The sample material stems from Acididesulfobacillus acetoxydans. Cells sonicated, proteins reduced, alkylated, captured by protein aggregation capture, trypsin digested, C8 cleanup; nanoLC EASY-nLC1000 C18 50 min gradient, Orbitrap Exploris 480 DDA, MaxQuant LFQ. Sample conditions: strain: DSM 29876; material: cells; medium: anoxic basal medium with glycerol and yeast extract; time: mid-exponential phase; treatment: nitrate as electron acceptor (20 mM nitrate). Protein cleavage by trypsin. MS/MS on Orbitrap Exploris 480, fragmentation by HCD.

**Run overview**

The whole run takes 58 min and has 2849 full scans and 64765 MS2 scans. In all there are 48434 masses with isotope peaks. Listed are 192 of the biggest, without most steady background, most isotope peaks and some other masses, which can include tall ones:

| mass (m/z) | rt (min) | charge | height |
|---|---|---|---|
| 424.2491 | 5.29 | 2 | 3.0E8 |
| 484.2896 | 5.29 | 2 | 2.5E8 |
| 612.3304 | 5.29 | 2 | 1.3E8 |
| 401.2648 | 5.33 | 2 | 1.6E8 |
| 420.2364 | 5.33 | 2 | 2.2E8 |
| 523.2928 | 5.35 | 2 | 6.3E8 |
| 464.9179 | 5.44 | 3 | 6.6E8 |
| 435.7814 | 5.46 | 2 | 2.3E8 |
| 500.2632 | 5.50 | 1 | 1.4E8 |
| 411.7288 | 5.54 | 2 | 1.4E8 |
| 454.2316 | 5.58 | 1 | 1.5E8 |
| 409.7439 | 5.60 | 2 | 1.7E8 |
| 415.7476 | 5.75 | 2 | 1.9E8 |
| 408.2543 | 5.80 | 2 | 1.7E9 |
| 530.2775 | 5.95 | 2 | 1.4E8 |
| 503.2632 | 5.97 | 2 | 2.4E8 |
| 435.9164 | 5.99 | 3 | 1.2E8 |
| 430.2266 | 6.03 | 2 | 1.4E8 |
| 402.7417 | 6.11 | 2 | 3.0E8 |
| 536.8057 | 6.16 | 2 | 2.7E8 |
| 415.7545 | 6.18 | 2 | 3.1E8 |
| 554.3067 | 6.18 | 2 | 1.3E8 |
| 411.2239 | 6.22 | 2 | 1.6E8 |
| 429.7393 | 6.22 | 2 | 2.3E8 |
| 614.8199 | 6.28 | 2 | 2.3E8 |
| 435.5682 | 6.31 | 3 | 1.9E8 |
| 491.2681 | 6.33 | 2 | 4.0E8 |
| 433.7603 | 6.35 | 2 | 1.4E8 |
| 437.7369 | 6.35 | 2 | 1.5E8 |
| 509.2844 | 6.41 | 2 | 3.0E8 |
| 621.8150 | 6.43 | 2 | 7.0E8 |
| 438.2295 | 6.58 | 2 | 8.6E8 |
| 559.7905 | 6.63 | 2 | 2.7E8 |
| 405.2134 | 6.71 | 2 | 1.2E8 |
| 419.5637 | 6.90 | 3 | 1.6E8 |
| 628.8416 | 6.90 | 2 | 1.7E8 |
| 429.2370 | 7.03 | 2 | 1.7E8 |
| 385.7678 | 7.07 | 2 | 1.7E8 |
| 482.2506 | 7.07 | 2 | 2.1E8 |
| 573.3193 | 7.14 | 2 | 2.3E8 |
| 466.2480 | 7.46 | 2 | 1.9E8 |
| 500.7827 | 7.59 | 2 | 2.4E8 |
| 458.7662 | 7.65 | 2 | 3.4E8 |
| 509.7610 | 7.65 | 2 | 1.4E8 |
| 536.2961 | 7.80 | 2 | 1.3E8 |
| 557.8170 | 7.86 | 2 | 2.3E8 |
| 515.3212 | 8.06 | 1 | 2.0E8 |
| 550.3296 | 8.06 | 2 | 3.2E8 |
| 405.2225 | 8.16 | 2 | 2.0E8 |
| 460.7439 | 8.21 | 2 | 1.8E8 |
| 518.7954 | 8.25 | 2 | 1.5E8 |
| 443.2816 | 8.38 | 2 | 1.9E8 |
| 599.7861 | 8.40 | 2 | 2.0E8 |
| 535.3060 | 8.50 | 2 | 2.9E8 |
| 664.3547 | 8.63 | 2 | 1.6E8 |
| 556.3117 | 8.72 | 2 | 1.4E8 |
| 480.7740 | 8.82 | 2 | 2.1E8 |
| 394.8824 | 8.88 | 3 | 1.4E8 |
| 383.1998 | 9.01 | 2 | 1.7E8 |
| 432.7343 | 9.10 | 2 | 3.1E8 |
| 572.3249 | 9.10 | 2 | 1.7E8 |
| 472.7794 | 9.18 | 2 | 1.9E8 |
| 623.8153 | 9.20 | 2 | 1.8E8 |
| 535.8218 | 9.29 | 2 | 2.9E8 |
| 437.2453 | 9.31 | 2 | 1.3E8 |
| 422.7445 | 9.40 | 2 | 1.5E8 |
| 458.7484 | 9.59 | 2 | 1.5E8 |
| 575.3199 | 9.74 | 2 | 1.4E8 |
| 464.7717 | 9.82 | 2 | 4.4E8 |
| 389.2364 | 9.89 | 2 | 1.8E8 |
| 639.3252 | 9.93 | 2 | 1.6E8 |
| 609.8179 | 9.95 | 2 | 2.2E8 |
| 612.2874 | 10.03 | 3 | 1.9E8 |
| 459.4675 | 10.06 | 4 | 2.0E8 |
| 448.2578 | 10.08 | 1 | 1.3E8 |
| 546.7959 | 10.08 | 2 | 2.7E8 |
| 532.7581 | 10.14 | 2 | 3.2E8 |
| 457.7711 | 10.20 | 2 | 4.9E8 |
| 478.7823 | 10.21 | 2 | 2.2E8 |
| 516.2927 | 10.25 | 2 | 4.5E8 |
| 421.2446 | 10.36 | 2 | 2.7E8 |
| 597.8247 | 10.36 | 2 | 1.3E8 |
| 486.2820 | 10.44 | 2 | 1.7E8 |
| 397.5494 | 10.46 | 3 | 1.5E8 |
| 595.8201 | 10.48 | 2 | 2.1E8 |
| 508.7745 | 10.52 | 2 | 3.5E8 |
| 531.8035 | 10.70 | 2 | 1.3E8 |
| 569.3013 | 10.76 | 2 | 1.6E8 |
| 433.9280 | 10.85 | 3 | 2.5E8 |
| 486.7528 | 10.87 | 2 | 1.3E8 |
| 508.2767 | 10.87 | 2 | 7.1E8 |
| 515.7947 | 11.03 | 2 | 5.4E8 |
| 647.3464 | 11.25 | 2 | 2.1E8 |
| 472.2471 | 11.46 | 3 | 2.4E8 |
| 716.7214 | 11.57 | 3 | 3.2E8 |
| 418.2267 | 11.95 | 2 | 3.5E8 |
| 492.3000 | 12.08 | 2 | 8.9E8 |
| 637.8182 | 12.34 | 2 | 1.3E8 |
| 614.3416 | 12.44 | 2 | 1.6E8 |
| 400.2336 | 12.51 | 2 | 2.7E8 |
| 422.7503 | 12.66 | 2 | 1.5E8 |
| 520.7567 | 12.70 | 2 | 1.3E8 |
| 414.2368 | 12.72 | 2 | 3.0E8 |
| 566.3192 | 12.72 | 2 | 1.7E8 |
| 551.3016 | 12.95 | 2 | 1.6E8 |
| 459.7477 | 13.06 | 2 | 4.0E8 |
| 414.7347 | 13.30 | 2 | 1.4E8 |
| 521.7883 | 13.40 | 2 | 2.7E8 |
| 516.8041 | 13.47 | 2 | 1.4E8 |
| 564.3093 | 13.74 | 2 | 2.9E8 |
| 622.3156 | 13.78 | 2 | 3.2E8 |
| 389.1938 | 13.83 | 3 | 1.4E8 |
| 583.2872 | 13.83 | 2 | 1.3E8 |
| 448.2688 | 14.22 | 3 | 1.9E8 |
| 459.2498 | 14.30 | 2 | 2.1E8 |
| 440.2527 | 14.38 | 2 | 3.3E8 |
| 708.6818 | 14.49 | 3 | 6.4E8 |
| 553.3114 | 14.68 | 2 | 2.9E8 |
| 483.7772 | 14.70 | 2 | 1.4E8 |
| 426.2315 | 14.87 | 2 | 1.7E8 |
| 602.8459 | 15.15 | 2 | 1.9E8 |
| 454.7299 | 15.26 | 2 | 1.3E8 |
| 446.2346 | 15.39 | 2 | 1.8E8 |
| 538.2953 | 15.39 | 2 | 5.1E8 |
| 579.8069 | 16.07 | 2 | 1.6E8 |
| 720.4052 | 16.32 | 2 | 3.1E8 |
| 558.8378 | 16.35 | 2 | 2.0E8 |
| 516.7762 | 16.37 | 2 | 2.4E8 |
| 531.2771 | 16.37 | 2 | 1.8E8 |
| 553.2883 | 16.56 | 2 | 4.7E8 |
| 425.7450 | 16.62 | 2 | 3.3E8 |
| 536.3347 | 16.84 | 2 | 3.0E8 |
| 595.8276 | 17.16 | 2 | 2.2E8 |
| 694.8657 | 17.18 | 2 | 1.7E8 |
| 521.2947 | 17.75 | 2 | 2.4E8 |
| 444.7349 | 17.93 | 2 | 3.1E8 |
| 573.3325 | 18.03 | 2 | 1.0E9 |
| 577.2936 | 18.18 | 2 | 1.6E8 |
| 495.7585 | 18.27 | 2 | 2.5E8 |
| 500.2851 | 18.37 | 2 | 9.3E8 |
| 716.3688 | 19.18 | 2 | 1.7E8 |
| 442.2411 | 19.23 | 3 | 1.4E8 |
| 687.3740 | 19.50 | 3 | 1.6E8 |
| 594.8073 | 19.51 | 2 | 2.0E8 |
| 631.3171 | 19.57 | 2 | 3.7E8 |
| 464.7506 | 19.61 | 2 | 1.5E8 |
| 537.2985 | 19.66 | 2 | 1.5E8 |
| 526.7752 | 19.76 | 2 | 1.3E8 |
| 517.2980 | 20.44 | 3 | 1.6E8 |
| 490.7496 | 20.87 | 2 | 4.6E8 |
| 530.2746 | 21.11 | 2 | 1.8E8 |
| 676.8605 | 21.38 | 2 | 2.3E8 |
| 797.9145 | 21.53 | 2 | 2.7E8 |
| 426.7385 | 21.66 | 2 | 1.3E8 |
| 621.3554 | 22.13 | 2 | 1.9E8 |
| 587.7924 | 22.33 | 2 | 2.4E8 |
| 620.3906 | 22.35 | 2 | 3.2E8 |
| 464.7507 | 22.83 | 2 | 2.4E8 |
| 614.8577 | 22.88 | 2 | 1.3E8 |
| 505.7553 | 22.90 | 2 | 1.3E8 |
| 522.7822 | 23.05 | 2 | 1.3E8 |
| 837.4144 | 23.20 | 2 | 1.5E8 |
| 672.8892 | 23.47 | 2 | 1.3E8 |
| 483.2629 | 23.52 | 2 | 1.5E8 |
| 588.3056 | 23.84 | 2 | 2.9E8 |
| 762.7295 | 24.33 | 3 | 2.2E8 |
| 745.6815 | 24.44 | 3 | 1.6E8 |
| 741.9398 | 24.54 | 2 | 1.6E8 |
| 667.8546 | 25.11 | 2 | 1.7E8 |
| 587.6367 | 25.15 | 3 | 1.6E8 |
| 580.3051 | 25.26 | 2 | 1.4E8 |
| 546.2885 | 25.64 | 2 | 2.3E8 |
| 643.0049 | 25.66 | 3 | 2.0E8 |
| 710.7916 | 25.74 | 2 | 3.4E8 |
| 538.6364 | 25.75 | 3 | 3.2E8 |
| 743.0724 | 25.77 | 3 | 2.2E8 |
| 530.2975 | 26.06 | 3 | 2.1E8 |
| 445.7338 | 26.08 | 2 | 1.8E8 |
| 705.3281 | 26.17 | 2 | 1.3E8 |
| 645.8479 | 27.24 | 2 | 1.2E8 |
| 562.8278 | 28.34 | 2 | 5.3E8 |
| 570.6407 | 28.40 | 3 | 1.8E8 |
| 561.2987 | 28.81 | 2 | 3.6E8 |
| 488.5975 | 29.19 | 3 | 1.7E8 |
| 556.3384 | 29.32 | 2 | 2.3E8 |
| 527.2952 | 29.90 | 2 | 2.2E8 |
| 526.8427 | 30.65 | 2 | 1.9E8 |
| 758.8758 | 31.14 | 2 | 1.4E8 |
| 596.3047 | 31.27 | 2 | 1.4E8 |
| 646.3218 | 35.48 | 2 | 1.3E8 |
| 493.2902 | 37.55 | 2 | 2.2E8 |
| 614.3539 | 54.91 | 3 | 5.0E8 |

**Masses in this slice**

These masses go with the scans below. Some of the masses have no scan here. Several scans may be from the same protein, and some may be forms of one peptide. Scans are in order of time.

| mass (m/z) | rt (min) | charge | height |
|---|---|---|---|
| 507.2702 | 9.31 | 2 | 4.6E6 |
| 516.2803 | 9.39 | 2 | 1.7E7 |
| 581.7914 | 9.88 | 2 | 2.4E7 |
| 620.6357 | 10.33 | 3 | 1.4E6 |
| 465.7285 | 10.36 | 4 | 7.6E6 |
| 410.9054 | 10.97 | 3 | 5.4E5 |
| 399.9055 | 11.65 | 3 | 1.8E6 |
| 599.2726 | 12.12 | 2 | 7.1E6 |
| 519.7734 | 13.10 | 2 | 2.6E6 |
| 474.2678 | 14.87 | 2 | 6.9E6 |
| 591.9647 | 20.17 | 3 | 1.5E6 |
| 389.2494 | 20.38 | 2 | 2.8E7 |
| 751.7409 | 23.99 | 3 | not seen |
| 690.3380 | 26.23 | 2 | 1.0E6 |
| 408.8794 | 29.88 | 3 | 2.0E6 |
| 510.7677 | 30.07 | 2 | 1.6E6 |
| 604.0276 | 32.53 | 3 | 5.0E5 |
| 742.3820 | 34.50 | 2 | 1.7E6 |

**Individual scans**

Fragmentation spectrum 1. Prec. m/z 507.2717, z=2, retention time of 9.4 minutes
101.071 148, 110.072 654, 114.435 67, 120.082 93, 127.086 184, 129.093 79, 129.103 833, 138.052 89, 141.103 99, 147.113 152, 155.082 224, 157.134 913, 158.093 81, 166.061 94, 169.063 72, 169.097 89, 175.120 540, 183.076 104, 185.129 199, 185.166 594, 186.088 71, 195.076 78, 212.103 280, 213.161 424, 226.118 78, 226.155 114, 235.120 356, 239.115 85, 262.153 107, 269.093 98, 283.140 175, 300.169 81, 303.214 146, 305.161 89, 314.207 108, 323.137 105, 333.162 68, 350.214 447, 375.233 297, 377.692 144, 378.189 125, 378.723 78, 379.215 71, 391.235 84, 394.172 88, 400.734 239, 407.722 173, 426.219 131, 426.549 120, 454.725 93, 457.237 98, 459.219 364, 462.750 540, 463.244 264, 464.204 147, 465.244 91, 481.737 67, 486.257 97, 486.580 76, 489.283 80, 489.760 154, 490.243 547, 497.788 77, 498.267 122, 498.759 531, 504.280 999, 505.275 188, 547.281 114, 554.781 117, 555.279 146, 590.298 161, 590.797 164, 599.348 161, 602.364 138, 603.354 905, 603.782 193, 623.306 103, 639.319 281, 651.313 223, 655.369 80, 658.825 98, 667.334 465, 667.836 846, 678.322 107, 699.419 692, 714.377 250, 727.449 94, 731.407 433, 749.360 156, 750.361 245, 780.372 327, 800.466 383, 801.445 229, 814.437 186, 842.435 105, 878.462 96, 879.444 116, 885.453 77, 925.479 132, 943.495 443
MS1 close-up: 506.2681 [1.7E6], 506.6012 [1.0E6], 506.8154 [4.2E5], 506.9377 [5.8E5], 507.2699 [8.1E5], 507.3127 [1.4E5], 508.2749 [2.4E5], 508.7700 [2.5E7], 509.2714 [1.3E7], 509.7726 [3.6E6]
Putative peptide: AQT[Dehydrated]QVELSR, fairly confident, 90%
From: Phosphate propanoyltransferase (DEACI_1946, A0A8S0WGY3)
Peak assignments: [(101.071, "Q immonium"), (158.093, "y1-NH3+"), (175.120, "y1+"), (183.076, "b2-NH3+"), (262.153, "y2+"), (283.140, "b3+"), (375.233, "y3+"), (394.172, "b4-NH3+"), (407.722, "y7++"), (462.750, "y8-H2O++"), (463.244, "y8-NH3++"), (486.257, "y4-H2O+"), (498.267, "precursor-H2O++"), (498.759, "precursor-NH3++"), (504.280, "y4+"), (603.354, "y5+"), (639.319, "b6+"), (714.377, "y6-NH3+"), (731.407, "y6+"), (814.437, "y7+"), (925.479, "y8-NH3+")]

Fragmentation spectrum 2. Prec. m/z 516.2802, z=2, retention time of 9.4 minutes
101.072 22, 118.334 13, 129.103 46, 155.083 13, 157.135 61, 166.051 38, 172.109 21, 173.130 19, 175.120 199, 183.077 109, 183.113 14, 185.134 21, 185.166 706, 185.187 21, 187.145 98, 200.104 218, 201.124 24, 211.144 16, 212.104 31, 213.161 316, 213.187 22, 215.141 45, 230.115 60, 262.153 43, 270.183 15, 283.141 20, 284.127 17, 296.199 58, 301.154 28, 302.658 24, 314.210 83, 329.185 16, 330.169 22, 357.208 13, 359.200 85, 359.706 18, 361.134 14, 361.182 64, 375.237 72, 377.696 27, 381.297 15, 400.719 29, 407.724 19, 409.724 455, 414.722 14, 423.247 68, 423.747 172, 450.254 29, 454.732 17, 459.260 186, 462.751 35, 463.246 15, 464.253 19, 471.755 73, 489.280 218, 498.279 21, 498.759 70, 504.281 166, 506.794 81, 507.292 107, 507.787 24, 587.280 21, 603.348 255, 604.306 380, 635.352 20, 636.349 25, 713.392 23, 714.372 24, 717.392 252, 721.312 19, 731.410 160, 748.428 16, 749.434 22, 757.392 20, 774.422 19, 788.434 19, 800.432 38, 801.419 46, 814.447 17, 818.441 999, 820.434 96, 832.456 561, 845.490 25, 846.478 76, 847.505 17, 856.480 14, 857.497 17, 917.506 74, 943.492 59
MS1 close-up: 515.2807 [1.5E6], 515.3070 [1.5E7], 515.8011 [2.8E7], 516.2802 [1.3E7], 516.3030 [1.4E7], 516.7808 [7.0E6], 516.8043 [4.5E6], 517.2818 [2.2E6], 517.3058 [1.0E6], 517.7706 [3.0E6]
Against scan 1, the neutral mass is about 18.02 Da heavier. Recurring here: scan 1's y1+, y2+, y3+, y4+, y5+ and y6+. Shifted by that mass: that scan's b3+ to 301.154, y7+ to 832.456.
Putative peptide: AQTQVELSR, confident, 99%
From: Phosphate propanoyltransferase (DEACI_1946, A0A8S0WGY3)
Peak assignments: [(101.072, "Q immonium"), (172.109, "a2+"), (175.120, "y1+"), (183.077, "b2-NH3+"), (200.104, "b2+"), (262.153, "y2+"), (283.141, "b3-H2O+"), (284.127, "b3-NH3+"), (301.154, "b3+"), (329.185, "internal TQV"), (330.169, "internal ELS"), (375.237, "y3+"), (407.724, "y7-H2O++"), (471.755, "y8-H2O++"), (504.281, "y4+"), (603.348, "y5+"), (713.392, "y6-H2O+"), (731.410, "y6+"), (814.447, "y7-H2O+"), (832.456, "y7+"), (943.492, "y8-NH3+")]
Apparently also in the isolation window: LVTLDKADR (2+, m/z 515.80): b2+ 213.161, b3+ 314.210, y3+ 361.182, y4+ 489.280, y5+ 604.306, y6+ 717.392, y7+ 818.441, b8+ 856.480, y8+ 917.506

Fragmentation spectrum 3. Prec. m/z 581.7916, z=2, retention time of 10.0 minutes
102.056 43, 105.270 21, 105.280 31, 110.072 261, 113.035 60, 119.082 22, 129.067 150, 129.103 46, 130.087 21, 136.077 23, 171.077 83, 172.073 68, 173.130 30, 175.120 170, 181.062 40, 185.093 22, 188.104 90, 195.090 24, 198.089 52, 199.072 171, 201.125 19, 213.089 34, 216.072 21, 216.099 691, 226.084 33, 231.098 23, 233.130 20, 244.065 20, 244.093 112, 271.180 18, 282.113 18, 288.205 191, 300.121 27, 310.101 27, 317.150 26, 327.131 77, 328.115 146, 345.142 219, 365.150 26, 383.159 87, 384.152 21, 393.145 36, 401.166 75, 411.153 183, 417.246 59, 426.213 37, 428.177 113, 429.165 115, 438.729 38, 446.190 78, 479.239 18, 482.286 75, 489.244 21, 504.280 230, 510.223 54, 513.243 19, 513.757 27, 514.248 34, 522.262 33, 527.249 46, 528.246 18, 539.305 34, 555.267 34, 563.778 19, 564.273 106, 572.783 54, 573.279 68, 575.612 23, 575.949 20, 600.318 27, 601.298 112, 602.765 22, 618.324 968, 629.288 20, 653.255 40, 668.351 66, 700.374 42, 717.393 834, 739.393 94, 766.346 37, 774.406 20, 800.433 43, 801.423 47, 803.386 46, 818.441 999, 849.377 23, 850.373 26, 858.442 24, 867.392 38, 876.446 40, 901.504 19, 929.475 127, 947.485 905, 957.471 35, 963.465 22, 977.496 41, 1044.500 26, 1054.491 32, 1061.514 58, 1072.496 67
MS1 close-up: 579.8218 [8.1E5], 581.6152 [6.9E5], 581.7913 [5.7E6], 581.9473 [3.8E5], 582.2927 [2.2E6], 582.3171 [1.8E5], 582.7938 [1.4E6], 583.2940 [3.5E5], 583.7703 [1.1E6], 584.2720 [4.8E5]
Putative peptide: TNETVNSELR, confident, 99%
From: Binding-protein-dependent transport system inner membrane component (DEACI_2837, A0A8S0WPU0)
Peak assignments: [(102.056, "E immonium"), (173.130, "internal TV-CO"), (175.120, "y1+"), (188.104, "a2+"), (198.089, "b2-H2O+"), (199.072, "b2-NH3+"), (201.125, "internal TV"), (213.089, "internal ET-H2O"), (216.099, "b2+"), (226.084, "internal NE-H2O"), (231.098, "internal ET"), (244.093, "internal NE"), (271.180, "y2-NH3+"), (288.205, "y2+"), (317.150, "a3+"), (327.131, "b3-H2O+"), (328.115, "b3-NH3+"), (345.142, "b3+"), (417.246, "y3+"), (428.177, "b4-H2O+"), (429.165, "b4-NH3+"), (446.190, "b4+"), (504.280, "y4+"), (522.262, "y9-H2O++"), (527.249, "b5-H2O+"), (572.783, "precursor-H2O++"), (573.279, "precursor-NH3++"), (600.318, "y5-H2O+"), (601.298, "y5-NH3+"), (618.324, "y5+"), (717.393, "y6+"), (800.433, "y7-H2O+"), (818.441, "y7+"), (929.475, "y8-H2O+"), (947.485, "y8+"), (1044.500, "y9-NH3+")]

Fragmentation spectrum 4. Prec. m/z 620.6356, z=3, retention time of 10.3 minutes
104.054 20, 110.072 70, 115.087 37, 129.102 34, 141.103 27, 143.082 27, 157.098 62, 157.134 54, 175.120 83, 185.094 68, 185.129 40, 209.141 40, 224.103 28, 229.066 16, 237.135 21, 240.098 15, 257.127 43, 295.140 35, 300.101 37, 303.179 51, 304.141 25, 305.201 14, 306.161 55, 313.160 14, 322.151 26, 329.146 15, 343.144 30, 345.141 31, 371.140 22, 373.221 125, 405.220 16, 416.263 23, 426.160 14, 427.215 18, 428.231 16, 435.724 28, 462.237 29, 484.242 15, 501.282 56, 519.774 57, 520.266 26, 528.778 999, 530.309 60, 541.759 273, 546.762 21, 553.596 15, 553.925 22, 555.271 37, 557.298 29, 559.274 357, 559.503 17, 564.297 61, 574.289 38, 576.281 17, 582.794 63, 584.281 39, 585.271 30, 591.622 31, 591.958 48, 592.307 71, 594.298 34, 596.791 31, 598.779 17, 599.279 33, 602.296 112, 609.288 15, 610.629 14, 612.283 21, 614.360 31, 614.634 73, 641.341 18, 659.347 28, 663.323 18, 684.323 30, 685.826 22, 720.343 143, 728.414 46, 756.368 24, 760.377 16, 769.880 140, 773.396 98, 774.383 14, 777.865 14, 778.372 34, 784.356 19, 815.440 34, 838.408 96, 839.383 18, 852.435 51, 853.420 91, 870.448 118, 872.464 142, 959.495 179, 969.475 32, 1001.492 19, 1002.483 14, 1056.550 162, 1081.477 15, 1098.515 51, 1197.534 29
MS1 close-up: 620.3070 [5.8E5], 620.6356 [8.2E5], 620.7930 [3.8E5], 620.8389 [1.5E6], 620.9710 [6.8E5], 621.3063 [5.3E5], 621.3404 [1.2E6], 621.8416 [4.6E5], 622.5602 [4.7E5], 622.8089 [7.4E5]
Putative peptide: SPHVNKDSREQFEMR, confident, 99%
From: Small ribosomal subunit protein uS10 (rpsJ, A0A8S0X3J1)
Peak assignments: [(104.054, "M immonium"), (110.072, "H immonium"), (157.098, "a2+"), (175.120, "y1+"), (185.094, "b2+"), (304.141, "b3-H2O+"), (306.161, "y2+"), (322.151, "b3+"), (541.759, "y8++"), (559.274, "y13+++"), (591.622, "y14+++"), (591.958, "y14+++ isotope"), (599.279, "y9++"), (614.634, "precursor-H2O+++"), (663.323, "y10++"), (720.343, "y11++"), (760.377, "b7-H2O+"), (769.880, "y12++"), (777.865, "b13++"), (838.408, "y13++"), (839.383, "y6+"), (1197.534, "y9+")]
Apparently also in the isolation window: LAPSGSNLQPTR (2+, m/z 620.84): b2+ 185.129, y3+ 373.221, y4+ 501.282, y6+ 728.414, y7+ 815.440, y8+ 872.464, y9+ 959.495, y10+ 1056.550

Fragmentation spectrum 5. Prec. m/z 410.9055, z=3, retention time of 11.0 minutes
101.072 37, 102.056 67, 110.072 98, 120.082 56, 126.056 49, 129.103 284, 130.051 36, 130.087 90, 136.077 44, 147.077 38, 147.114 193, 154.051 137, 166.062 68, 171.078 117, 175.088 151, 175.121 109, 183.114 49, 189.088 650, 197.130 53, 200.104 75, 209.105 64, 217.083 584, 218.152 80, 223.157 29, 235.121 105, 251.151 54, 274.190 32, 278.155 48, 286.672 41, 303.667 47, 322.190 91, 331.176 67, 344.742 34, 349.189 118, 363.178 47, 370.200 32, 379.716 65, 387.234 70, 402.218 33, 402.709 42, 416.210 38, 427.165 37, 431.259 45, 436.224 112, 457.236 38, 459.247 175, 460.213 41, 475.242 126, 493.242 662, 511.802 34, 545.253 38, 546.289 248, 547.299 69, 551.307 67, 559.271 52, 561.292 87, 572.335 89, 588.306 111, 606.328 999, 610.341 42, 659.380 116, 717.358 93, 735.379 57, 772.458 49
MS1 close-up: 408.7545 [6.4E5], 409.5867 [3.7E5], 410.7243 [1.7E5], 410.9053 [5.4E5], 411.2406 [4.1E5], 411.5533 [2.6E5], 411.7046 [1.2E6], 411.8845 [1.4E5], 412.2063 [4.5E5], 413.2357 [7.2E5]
Putative peptide: AHIHLLAQEAK, confident, 99%
From: Phosphate propanoyltransferase (DEACI_1946, A0A8S0WGY3)
Peak assignments: [(101.072, "Q immonium"), (102.056, "E immonium"), (110.072, "H immonium"), (129.103, "y1-H2O+"), (130.087, "y1-NH3+"), (147.114, "y1+"), (209.105, "b2+"), (218.152, "y2+"), (286.672, "b5++"), (322.190, "b3+"), (457.236, "y4-H2O+"), (459.247, "b4+"), (511.802, "y9++"), (546.289, "y5+"), (572.335, "b5+"), (659.380, "y6+"), (772.458, "y7+")]

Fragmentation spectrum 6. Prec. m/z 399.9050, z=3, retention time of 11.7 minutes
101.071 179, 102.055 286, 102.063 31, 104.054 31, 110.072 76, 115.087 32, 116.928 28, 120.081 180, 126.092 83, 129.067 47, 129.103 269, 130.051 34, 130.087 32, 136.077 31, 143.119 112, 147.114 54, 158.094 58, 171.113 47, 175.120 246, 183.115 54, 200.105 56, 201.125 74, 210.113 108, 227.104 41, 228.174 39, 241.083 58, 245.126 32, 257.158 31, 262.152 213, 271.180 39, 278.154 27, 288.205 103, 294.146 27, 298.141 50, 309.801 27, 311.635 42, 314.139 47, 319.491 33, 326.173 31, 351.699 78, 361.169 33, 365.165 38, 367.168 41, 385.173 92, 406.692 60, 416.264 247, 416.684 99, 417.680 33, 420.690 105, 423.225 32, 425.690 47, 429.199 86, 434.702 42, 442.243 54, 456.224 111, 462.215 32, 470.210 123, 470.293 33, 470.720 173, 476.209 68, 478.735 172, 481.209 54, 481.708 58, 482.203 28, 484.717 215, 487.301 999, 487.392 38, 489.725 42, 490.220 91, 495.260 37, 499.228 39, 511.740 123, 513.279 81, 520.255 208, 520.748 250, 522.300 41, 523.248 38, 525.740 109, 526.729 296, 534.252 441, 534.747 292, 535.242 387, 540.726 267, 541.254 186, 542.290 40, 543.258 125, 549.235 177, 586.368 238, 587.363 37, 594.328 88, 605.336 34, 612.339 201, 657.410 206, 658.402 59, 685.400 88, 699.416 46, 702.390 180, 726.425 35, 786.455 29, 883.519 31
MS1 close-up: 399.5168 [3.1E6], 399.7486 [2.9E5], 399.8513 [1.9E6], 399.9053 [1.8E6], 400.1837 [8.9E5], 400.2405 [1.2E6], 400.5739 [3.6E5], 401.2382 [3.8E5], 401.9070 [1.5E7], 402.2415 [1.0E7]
Putative peptide: VKSPEAVAQLR, confident, 99%
From: Methionyl-tRNA formyltransferase (fmt, A0A8S0X0T5)
Peak assignments: [(101.071, "Q immonium"), (102.055, "E immonium"), (158.094, "y1-NH3+"), (175.120, "y1+"), (228.174, "b2+"), (262.152, "b5-H2O++"), (271.180, "y2-NH3+"), (288.205, "y2+"), (298.141, "internal PEA"), (314.139, "internal SPE"), (385.173, "internal SPEA"), (416.264, "y3+"), (487.301, "y4+"), (586.368, "y5+"), (594.328, "b6-H2O+"), (612.339, "b6+"), (657.410, "y6+"), (786.455, "y7+")]

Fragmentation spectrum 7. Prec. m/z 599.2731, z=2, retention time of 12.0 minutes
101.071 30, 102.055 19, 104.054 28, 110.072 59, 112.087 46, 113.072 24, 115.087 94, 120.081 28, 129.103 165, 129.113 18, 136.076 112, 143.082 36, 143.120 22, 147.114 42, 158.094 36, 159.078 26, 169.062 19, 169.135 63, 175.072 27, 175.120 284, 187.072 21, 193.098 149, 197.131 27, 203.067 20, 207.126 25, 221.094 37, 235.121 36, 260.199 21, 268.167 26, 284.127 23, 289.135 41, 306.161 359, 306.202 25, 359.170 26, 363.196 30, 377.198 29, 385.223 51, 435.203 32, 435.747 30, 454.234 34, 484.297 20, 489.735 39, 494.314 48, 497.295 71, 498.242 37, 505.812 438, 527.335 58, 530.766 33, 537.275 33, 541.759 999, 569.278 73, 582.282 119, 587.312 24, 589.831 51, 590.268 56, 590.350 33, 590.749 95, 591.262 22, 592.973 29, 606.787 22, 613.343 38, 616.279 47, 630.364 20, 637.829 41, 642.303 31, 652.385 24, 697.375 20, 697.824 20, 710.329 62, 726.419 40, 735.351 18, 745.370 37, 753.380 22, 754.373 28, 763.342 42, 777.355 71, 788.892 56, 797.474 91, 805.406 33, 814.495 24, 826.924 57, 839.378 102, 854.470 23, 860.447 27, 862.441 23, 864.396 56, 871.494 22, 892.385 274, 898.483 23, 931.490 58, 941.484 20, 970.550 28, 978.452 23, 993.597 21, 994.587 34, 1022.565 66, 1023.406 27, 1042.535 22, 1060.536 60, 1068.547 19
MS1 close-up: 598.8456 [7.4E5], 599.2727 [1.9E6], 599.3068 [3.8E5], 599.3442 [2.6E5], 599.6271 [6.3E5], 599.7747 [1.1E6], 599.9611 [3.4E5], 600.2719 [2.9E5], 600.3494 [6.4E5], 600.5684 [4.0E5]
Relative to scan 4, the neutral mass is about 662.35 Da lighter. The peaks in common include scan 4's y1+, y2+, y6+ and y8++.
Putative peptide: DSREQFEMR, confident, 99%
From: Small ribosomal subunit protein uS10 (rpsJ, A0A8S0X3J1)
Peak assignments: [(101.071, "Q immonium"), (102.055, "E immonium"), (104.054, "M immonium"), (112.087, "R-NH3 immonium"), (120.081, "F immonium"), (129.113, "R immonium"), (158.094, "y1-NH3+"), (175.072, "a2+"), (175.120, "y1+"), (203.067, "b2+"), (289.135, "y2-NH3+"), (306.161, "y2+"), (359.170, "b3+"), (435.203, "y3+"), (489.735, "y7-NH3++"), (498.242, "y7++"), (541.759, "y8++"), (582.282, "y4+"), (590.268, "precursor-H2O++"), (616.279, "b5+"), (710.329, "y5+"), (735.351, "a6+"), (763.342, "b6+"), (839.378, "y6+"), (892.385, "b7+"), (978.452, "y7-NH3+")]

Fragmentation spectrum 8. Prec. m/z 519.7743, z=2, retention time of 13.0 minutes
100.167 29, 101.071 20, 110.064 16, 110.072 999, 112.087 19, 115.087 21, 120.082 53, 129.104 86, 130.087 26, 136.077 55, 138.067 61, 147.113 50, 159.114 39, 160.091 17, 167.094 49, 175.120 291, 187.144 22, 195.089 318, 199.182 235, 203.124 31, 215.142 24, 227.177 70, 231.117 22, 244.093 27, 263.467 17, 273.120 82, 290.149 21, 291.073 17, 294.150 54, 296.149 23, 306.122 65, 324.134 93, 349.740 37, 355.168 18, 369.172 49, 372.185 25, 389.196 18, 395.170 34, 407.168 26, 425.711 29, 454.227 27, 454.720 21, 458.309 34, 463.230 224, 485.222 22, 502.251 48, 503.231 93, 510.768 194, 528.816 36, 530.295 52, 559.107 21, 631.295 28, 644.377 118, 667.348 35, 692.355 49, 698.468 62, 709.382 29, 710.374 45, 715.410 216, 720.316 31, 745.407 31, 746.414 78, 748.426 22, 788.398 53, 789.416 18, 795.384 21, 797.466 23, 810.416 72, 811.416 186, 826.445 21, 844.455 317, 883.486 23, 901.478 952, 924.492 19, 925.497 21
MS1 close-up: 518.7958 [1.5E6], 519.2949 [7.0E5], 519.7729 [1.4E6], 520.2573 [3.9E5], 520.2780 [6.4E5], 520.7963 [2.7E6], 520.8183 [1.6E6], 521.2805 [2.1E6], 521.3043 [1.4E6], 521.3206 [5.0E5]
Putative peptide: HGEAGERLGL, confident, 99%
From: Methionyl-tRNA formyltransferase (fmt, A0A8S0X0T5)
Peak assignments: [(110.072, "H immonium"), (112.087, "R-NH3 immonium"), (167.094, "a2+"), (195.089, "b2+"), (306.122, "b3-H2O+"), (324.134, "b3+"), (369.172, "b7++"), (395.170, "b4+"), (425.711, "b8++"), (454.227, "b9++"), (458.309, "y4+"), (510.768, "precursor-H2O++"), (644.377, "y6+"), (715.410, "y7+"), (720.316, "b7-NH3+"), (826.445, "y8-H2O+"), (844.455, "y8+"), (901.478, "y9+")]

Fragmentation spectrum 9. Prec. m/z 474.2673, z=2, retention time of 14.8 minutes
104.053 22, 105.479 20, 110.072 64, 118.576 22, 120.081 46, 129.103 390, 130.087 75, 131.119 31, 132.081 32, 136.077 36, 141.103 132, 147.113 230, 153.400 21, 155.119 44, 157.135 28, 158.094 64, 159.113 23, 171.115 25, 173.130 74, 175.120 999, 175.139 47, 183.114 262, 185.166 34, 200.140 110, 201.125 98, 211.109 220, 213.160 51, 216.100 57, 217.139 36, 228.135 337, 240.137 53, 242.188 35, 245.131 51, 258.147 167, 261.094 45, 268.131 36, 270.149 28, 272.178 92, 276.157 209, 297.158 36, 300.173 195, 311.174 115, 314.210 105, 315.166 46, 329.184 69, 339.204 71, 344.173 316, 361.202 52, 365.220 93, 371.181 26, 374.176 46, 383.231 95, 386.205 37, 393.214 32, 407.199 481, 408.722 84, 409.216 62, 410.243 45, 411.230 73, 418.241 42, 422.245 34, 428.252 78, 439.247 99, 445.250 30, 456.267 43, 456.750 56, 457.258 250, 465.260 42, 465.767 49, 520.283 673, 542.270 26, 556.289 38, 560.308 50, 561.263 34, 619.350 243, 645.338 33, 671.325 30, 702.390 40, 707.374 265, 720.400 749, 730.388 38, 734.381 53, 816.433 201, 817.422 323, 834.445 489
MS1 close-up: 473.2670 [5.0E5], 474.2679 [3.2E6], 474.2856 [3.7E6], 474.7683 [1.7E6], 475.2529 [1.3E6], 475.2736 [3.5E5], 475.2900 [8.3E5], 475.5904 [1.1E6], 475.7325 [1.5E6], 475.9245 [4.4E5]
Putative peptide: LNTVIMEK, confident, 99%
From: Phosphate propanoyltransferase (DEACI_1946, A0A8S0WGY3)
Peak assignments: [(104.053, "M immonium"), (129.103, "y1-H2O+"), (130.087, "y1-NH3+"), (147.113, "y1+"), (173.130, "internal TV-CO"), (183.114, "internal TV-H2O"), (185.166, "internal VI-CO"), (200.140, "a2+"), (201.125, "internal TV"), (211.109, "b2-NH3+"), (213.160, "internal VI"), (216.100, "internal NT"), (217.139, "internal IM-CO"), (228.135, "b2+"), (245.131, "internal IM"), (258.147, "y2-H2O+"), (261.094, "internal ME"), (276.157, "y2+"), (297.158, "internal NTV-H2O"), (311.174, "b3-H2O+"), (314.210, "internal TVI"), (315.166, "internal NTV"), (329.184, "b3+"), (374.176, "internal IME"), (407.199, "y3+"), (408.722, "y7-H2O++"), (409.216, "y7-NH3++"), (410.243, "b4-H2O+"), (411.230, "b4-NH3+"), (428.252, "b4+"), (445.250, "internal TVIM"), (465.260, "precursor-H2O++"), (520.283, "y4+"), (619.350, "y5+"), (702.390, "y6-H2O+"), (720.400, "y6+"), (816.433, "y7-H2O+"), (817.422, "y7-NH3+"), (834.445, "y7+")]

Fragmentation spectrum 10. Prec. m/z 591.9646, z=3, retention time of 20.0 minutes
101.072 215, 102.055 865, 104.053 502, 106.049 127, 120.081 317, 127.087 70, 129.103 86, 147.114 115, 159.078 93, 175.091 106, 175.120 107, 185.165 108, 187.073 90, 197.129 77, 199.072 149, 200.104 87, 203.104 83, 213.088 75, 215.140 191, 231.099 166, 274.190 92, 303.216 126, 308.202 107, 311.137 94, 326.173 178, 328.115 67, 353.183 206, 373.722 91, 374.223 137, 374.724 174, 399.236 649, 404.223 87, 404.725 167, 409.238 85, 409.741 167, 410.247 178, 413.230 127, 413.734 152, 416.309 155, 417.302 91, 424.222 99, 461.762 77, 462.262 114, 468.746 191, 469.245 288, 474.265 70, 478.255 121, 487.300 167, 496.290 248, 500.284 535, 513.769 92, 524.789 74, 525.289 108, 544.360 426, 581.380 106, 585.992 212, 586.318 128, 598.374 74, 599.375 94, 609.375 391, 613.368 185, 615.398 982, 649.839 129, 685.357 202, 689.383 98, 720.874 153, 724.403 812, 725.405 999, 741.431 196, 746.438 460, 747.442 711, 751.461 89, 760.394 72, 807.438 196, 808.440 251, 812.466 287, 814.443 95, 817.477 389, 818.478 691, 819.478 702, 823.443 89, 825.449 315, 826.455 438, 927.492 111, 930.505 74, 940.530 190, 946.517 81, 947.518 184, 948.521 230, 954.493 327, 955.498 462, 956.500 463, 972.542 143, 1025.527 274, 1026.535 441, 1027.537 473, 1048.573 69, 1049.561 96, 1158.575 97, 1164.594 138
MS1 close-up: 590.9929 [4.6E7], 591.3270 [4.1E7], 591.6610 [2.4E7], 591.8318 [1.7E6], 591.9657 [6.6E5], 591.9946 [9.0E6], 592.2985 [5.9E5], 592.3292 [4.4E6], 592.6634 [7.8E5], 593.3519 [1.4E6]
Putative peptide: GEFAANGFDNPLKHTR, fairly confident, 90%
From: Peptidyl-prolyl cis-trans isomerase (DEACI_0512, A0A8S0X3Q0)
Peak assignments: [(102.055, "E immonium"), (120.081, "F immonium"), (159.078, "a2+"), (175.120, "y1+"), (187.073, "b2+"), (413.230, "y3+"), (649.839, "y11++"), (685.357, "y12++"), (720.874, "y13++"), (751.461, "y6+")]
Apparently also in the isolation window: RIEPLDTEAMAQIRK (3+, m/z 590.99): y1+ 147.114, y2+ 303.216, b3+ 399.236, b4+ 496.290, y4+ 544.360, b5+ 609.375, y5+ 615.398, b6+ 724.403, y6+ 746.438, y7+ 817.477, b7+ 825.449, y8+ 946.517, b8+ 954.493, b9+ 1025.527

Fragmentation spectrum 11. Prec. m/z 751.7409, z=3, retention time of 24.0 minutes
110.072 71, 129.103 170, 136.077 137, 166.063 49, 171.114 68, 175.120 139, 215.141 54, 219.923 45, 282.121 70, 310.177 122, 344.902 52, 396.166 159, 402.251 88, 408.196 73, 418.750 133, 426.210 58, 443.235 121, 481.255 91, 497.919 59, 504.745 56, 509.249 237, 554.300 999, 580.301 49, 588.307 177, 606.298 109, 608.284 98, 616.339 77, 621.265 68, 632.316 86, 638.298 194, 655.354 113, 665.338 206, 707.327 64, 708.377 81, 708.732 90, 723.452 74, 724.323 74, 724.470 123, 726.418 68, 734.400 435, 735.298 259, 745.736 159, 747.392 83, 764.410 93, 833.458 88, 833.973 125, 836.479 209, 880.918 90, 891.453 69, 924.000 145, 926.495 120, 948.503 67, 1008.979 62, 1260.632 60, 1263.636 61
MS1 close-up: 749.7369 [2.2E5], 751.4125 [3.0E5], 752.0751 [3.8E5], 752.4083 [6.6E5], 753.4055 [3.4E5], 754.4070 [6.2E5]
Putative peptide: EIVIRDGLGNVREVDADNIR, tentative, 60%
From: Phosphate propanoyltransferase (DEACI_1946, A0A8S0WGY3), if the peptide is right
Peak assignments: [(175.120, "y1+"), (215.141, "a2+"), (402.251, "y3+"), (588.307, "y5+"), (708.732, "y19+++"), (726.418, "b6+"), (745.736, "precursor-H2O+++"), (764.410, "y14++"), (833.458, "b15++"), (891.453, "y16-NH3++"), (926.495, "b17++")]

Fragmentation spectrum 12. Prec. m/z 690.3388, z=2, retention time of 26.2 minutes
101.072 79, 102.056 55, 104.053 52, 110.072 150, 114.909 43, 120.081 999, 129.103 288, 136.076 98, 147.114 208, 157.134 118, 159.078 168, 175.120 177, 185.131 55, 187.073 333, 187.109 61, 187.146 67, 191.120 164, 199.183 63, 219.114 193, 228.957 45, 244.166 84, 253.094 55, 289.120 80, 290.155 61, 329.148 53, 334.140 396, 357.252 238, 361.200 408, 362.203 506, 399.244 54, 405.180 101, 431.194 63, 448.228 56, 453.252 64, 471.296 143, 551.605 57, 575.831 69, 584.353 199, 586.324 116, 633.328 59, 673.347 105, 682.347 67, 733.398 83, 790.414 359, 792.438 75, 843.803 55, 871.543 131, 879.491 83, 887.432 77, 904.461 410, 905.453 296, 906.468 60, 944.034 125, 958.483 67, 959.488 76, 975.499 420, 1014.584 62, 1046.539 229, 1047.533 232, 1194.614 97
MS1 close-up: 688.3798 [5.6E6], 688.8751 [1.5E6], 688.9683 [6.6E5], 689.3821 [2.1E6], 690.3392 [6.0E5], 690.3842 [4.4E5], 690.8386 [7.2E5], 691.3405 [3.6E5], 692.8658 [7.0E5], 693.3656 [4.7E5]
Putative peptide: GEFAANGFDNPLK, confident, 99%
From: Peptidyl-prolyl cis-trans isomerase (DEACI_0512, A0A8S0X3Q0)
Peak assignments: [(102.056, "E immonium"), (120.081, "F immonium"), (129.103, "y1-H2O+"), (147.114, "y1+"), (159.078, "a2+"), (187.073, "b2+"), (191.120, "internal FA-CO"), (219.114, "internal FA"), (334.140, "b3+"), (357.252, "y3+"), (405.180, "b4+"), (471.296, "y4+"), (586.324, "y5+"), (733.398, "y6+"), (790.414, "y7+"), (887.432, "y8-NH3+"), (904.461, "y8+"), (975.499, "y9+"), (1046.539, "y10+")]

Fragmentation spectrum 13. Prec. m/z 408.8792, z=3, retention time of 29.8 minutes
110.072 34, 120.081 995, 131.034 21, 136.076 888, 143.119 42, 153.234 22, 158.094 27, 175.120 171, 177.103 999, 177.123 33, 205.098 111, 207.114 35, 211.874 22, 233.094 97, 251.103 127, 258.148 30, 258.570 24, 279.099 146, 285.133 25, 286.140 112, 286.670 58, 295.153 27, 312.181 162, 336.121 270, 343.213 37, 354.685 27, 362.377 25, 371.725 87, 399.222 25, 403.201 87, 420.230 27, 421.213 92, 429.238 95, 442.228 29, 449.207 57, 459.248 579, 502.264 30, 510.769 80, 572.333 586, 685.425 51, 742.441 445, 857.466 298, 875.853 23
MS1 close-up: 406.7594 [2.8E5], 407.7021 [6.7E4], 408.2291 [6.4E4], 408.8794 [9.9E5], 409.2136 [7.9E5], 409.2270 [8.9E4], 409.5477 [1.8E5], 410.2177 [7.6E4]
Putative peptide: GFYDGLIFHR, confident, 99%
From: Peptidyl-prolyl cis-trans isomerase (DEACI_0512, A0A8S0X3Q0)
Peak assignments: [(110.072, "H immonium"), (120.081, "F immonium"), (136.076, "Y immonium"), (158.094, "y1-NH3+"), (175.120, "y1+"), (177.103, "a2+"), (205.098, "b2+"), (251.103, "internal YD-CO"), (279.099, "internal YD"), (286.140, "internal DGL"), (286.670, "y4++"), (295.153, "y2-NH3+"), (312.181, "y2+"), (336.121, "internal YDG"), (343.213, "y5++"), (371.725, "y6++"), (403.201, "precursor-NH3+++"), (420.230, "y7-H2O++"), (429.238, "y7++"), (449.207, "internal YDGL"), (459.248, "y3+"), (510.769, "y8++"), (572.333, "y4+"), (685.425, "y5+"), (742.441, "y6+"), (857.466, "y7+")]

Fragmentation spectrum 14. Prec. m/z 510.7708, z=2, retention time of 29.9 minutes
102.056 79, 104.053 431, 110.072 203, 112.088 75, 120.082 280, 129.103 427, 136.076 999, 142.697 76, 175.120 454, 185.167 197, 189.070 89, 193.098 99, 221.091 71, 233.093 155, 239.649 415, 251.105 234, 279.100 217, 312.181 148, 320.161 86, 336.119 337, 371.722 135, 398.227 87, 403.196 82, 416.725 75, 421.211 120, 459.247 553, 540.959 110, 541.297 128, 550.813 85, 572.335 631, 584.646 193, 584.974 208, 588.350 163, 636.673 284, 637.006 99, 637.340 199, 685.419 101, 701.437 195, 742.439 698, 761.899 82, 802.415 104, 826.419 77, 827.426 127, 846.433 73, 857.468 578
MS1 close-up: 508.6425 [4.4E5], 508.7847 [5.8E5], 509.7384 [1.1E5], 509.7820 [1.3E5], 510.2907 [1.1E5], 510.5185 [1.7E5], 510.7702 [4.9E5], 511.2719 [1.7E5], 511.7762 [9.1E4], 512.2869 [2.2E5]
Relative to scan 13, this peptide measures about 204.09 Da lighter. Recurring here: that scan's y1+, y2+, y3+, y4+, y5+, y6+, y6++ and y7+.
Putative peptide: YDGLIFHR, confident, 99%
From: Peptidyl-prolyl cis-trans isomerase (DEACI_0512, A0A8S0X3Q0)
Peak assignments: [(110.072, "H immonium"), (112.088, "R-NH3 immonium"), (120.082, "F immonium"), (136.076, "Y immonium"), (175.120, "y1+"), (251.105, "a2+"), (279.100, "b2+"), (312.181, "y2+"), (336.119, "b3+"), (371.722, "y6++"), (459.247, "y3+"), (572.335, "y4+"), (685.419, "y5+"), (742.439, "y6+"), (857.468, "y7+")]

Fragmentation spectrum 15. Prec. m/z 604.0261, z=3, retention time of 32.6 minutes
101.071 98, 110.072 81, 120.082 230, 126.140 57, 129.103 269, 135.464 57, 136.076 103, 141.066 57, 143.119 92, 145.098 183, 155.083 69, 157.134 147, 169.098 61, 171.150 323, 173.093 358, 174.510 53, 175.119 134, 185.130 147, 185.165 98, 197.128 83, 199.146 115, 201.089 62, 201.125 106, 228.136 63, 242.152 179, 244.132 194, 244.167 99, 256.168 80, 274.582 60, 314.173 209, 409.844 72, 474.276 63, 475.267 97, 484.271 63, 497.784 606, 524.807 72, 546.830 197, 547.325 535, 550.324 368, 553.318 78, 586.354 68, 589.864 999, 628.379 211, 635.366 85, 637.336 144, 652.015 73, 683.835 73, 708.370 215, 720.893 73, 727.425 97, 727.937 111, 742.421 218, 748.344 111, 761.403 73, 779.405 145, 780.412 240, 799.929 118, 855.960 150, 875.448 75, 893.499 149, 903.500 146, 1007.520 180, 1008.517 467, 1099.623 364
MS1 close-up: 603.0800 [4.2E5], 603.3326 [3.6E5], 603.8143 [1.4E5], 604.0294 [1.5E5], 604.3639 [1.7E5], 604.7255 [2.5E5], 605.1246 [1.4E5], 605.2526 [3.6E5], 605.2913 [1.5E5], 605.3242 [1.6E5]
Putative peptide: TAALALGLPVFQPERVK, fairly confident, 90%
From: Methionyl-tRNA formyltransferase (fmt, A0A8S0X0T5)
Peak assignments: [(101.071, "Q immonium"), (120.082, "F immonium"), (129.103, "y1-H2O+"), (145.098, "a2+"), (155.083, "b2-H2O+"), (173.093, "b2+"), (244.132, "b3+"), (256.168, "internal AAL"), (550.324, "y9++"), (628.379, "y5+"), (635.366, "y11++"), (727.425, "y13++"), (903.500, "y7+"), (1099.623, "y9+")]
Apparently also in the isolation window: VVDLAAYVAER (2+, m/z 603.34): y1+ 175.119, b3+ 314.173, y6+ 708.370, y7+ 779.405, y9+ 1007.520

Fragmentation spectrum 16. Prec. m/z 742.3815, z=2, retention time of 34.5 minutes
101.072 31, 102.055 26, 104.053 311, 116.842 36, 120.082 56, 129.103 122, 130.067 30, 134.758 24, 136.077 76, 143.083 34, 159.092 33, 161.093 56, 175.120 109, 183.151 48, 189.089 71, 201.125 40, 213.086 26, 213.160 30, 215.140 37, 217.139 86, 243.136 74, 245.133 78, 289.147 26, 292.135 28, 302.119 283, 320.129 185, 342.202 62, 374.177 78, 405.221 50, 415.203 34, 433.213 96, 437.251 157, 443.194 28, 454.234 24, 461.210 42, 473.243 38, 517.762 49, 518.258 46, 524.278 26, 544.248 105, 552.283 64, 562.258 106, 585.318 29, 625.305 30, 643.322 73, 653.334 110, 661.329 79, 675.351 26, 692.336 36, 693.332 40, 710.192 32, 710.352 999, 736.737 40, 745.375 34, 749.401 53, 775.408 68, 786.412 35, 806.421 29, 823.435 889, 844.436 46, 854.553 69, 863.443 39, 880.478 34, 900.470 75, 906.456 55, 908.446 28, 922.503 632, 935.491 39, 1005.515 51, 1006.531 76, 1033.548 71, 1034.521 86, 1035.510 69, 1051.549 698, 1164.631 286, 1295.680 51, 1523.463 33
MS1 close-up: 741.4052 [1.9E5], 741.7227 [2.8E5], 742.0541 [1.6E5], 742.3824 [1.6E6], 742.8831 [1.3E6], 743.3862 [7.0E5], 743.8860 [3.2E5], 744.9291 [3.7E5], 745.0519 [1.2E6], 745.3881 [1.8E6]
Putative peptide: TSMLEVLGTDYVR, confident, 99%
From: Binding-protein-dependent transport system inner membrane component (DEACI_2837, A0A8S0WPU0)
Peak assignments: [(102.055, "E immonium"), (104.053, "M immonium"), (136.077, "Y immonium"), (161.093, "a2+"), (175.120, "y1+"), (189.089, "b2+"), (213.160, "internal VL"), (215.140, "internal LE-CO"), (217.139, "internal ML-CO"), (243.136, "internal LE"), (245.133, "internal ML"), (292.135, "a3+"), (302.119, "b3-H2O+"), (320.129, "b3+"), (342.202, "internal LEV"), (374.177, "internal MLE"), (405.221, "a4+"), (415.203, "b4-H2O+"), (433.213, "b4+"), (437.251, "y3+"), (461.210, "internal SMLE"), (473.243, "internal MLEV"), (517.762, "y9-NH3++"), (544.248, "b5-H2O+"), (552.283, "y4+"), (562.258, "b5+"), (643.322, "b6-H2O+"), (653.334, "y5+"), (661.329, "b6+"), (692.336, "y6-H2O+"), (693.332, "y6-NH3+"), (710.352, "y6+"), (806.421, "y7-NH3+"), (823.435, "y7+"), (922.503, "y8+"), (1033.548, "y9-H2O+"), (1034.521, "y9-NH3+"), (1051.549, "y9+"), (1164.631, "y10+"), (1295.680, "y11+")]
Apparently also in the isolation window: SFVRDVAMQIAAANPQYVSR (3+, m/z 741.72): y6+ 749.401, y7+ 863.443, b8+ 906.456, y9+ 1005.515

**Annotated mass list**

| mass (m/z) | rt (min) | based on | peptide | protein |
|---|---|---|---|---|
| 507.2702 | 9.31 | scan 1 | AQT[Dehydrated]QVELSR | Phosphate propanoyltransferase (A0A8S0WGY3) |
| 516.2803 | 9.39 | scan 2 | AQTQVELSR | Phosphate propanoyltransferase (A0A8S0WGY3) |
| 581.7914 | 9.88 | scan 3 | TNETVNSELR | Binding-protein-dependent transport system inner membrane component (A0A8S0WPU0) |
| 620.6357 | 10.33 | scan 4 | SPHVNKDSREQFEMR | rpsJ |
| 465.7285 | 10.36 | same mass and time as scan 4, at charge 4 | SPHVNKDSREQFEMR | rpsJ |
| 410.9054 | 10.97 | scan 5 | AHIHLLAQEAK | Phosphate propanoyltransferase (A0A8S0WGY3) |
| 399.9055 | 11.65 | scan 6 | VKSPEAVAQLR | fmt |
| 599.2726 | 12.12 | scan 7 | DSREQFEMR | rpsJ |
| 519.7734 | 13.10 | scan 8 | HGEAGERLGL | fmt |
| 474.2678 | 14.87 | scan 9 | LNTVIMEK | Phosphate propanoyltransferase (A0A8S0WGY3) |
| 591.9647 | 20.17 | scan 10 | GEFAANGFDNPLKHTR | Peptidyl-prolyl cis-trans isomerase (A0A8S0X3Q0) |
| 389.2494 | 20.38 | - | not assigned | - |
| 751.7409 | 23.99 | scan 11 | EIVIRDGLGNVREVDADNIR (uncertain) | Phosphate propanoyltransferase (A0A8S0WGY3), if the peptide is right |
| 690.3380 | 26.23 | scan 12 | GEFAANGFDNPLK | Peptidyl-prolyl cis-trans isomerase (A0A8S0X3Q0) |
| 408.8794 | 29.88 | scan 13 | GFYDGLIFHR | Peptidyl-prolyl cis-trans isomerase (A0A8S0X3Q0) |
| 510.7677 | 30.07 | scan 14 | YDGLIFHR | Peptidyl-prolyl cis-trans isomerase (A0A8S0X3Q0) |
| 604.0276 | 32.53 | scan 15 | TAALALGLPVFQPERVK | fmt |
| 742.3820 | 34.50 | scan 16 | TSMLEVLGTDYVR | Binding-protein-dependent transport system inner membrane component (A0A8S0WPU0) |

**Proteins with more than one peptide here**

- Scans 1, 2, 5 and 9: 3 peptides of Phosphate propanoyltransferase (DEACI_1946, A0A8S0WGY3). These scans cover residues 86-94, 138-148 and 395-402 of its 411 residues. Scan 11 may belong here too.
- Scans 3 and 16: 2 peptides of Binding-protein-dependent transport system inner membrane component (DEACI_2837, A0A8S0WPU0). These scans cover residues 72-81 and 183-195 of its 294 residues.
- Scans 4 and 7: 2 peptides of Small ribosomal subunit protein uS10 (rpsJ, A0A8S0X3J1). These scans cover residues 53-67 of its 101 residues.
- Scans 6, 8 and 15: 3 peptides of Methionyl-tRNA formyltransferase (fmt, A0A8S0X0T5). These scans cover residues 50-75 and 372-381 of its 381 residues.
- Scans 10, 12, 13 and 14: 4 peptides of Peptidyl-prolyl cis-trans isomerase (DEACI_0512, A0A8S0X3Q0). These scans cover residues 89-98 and 124-139 of its 223 residues.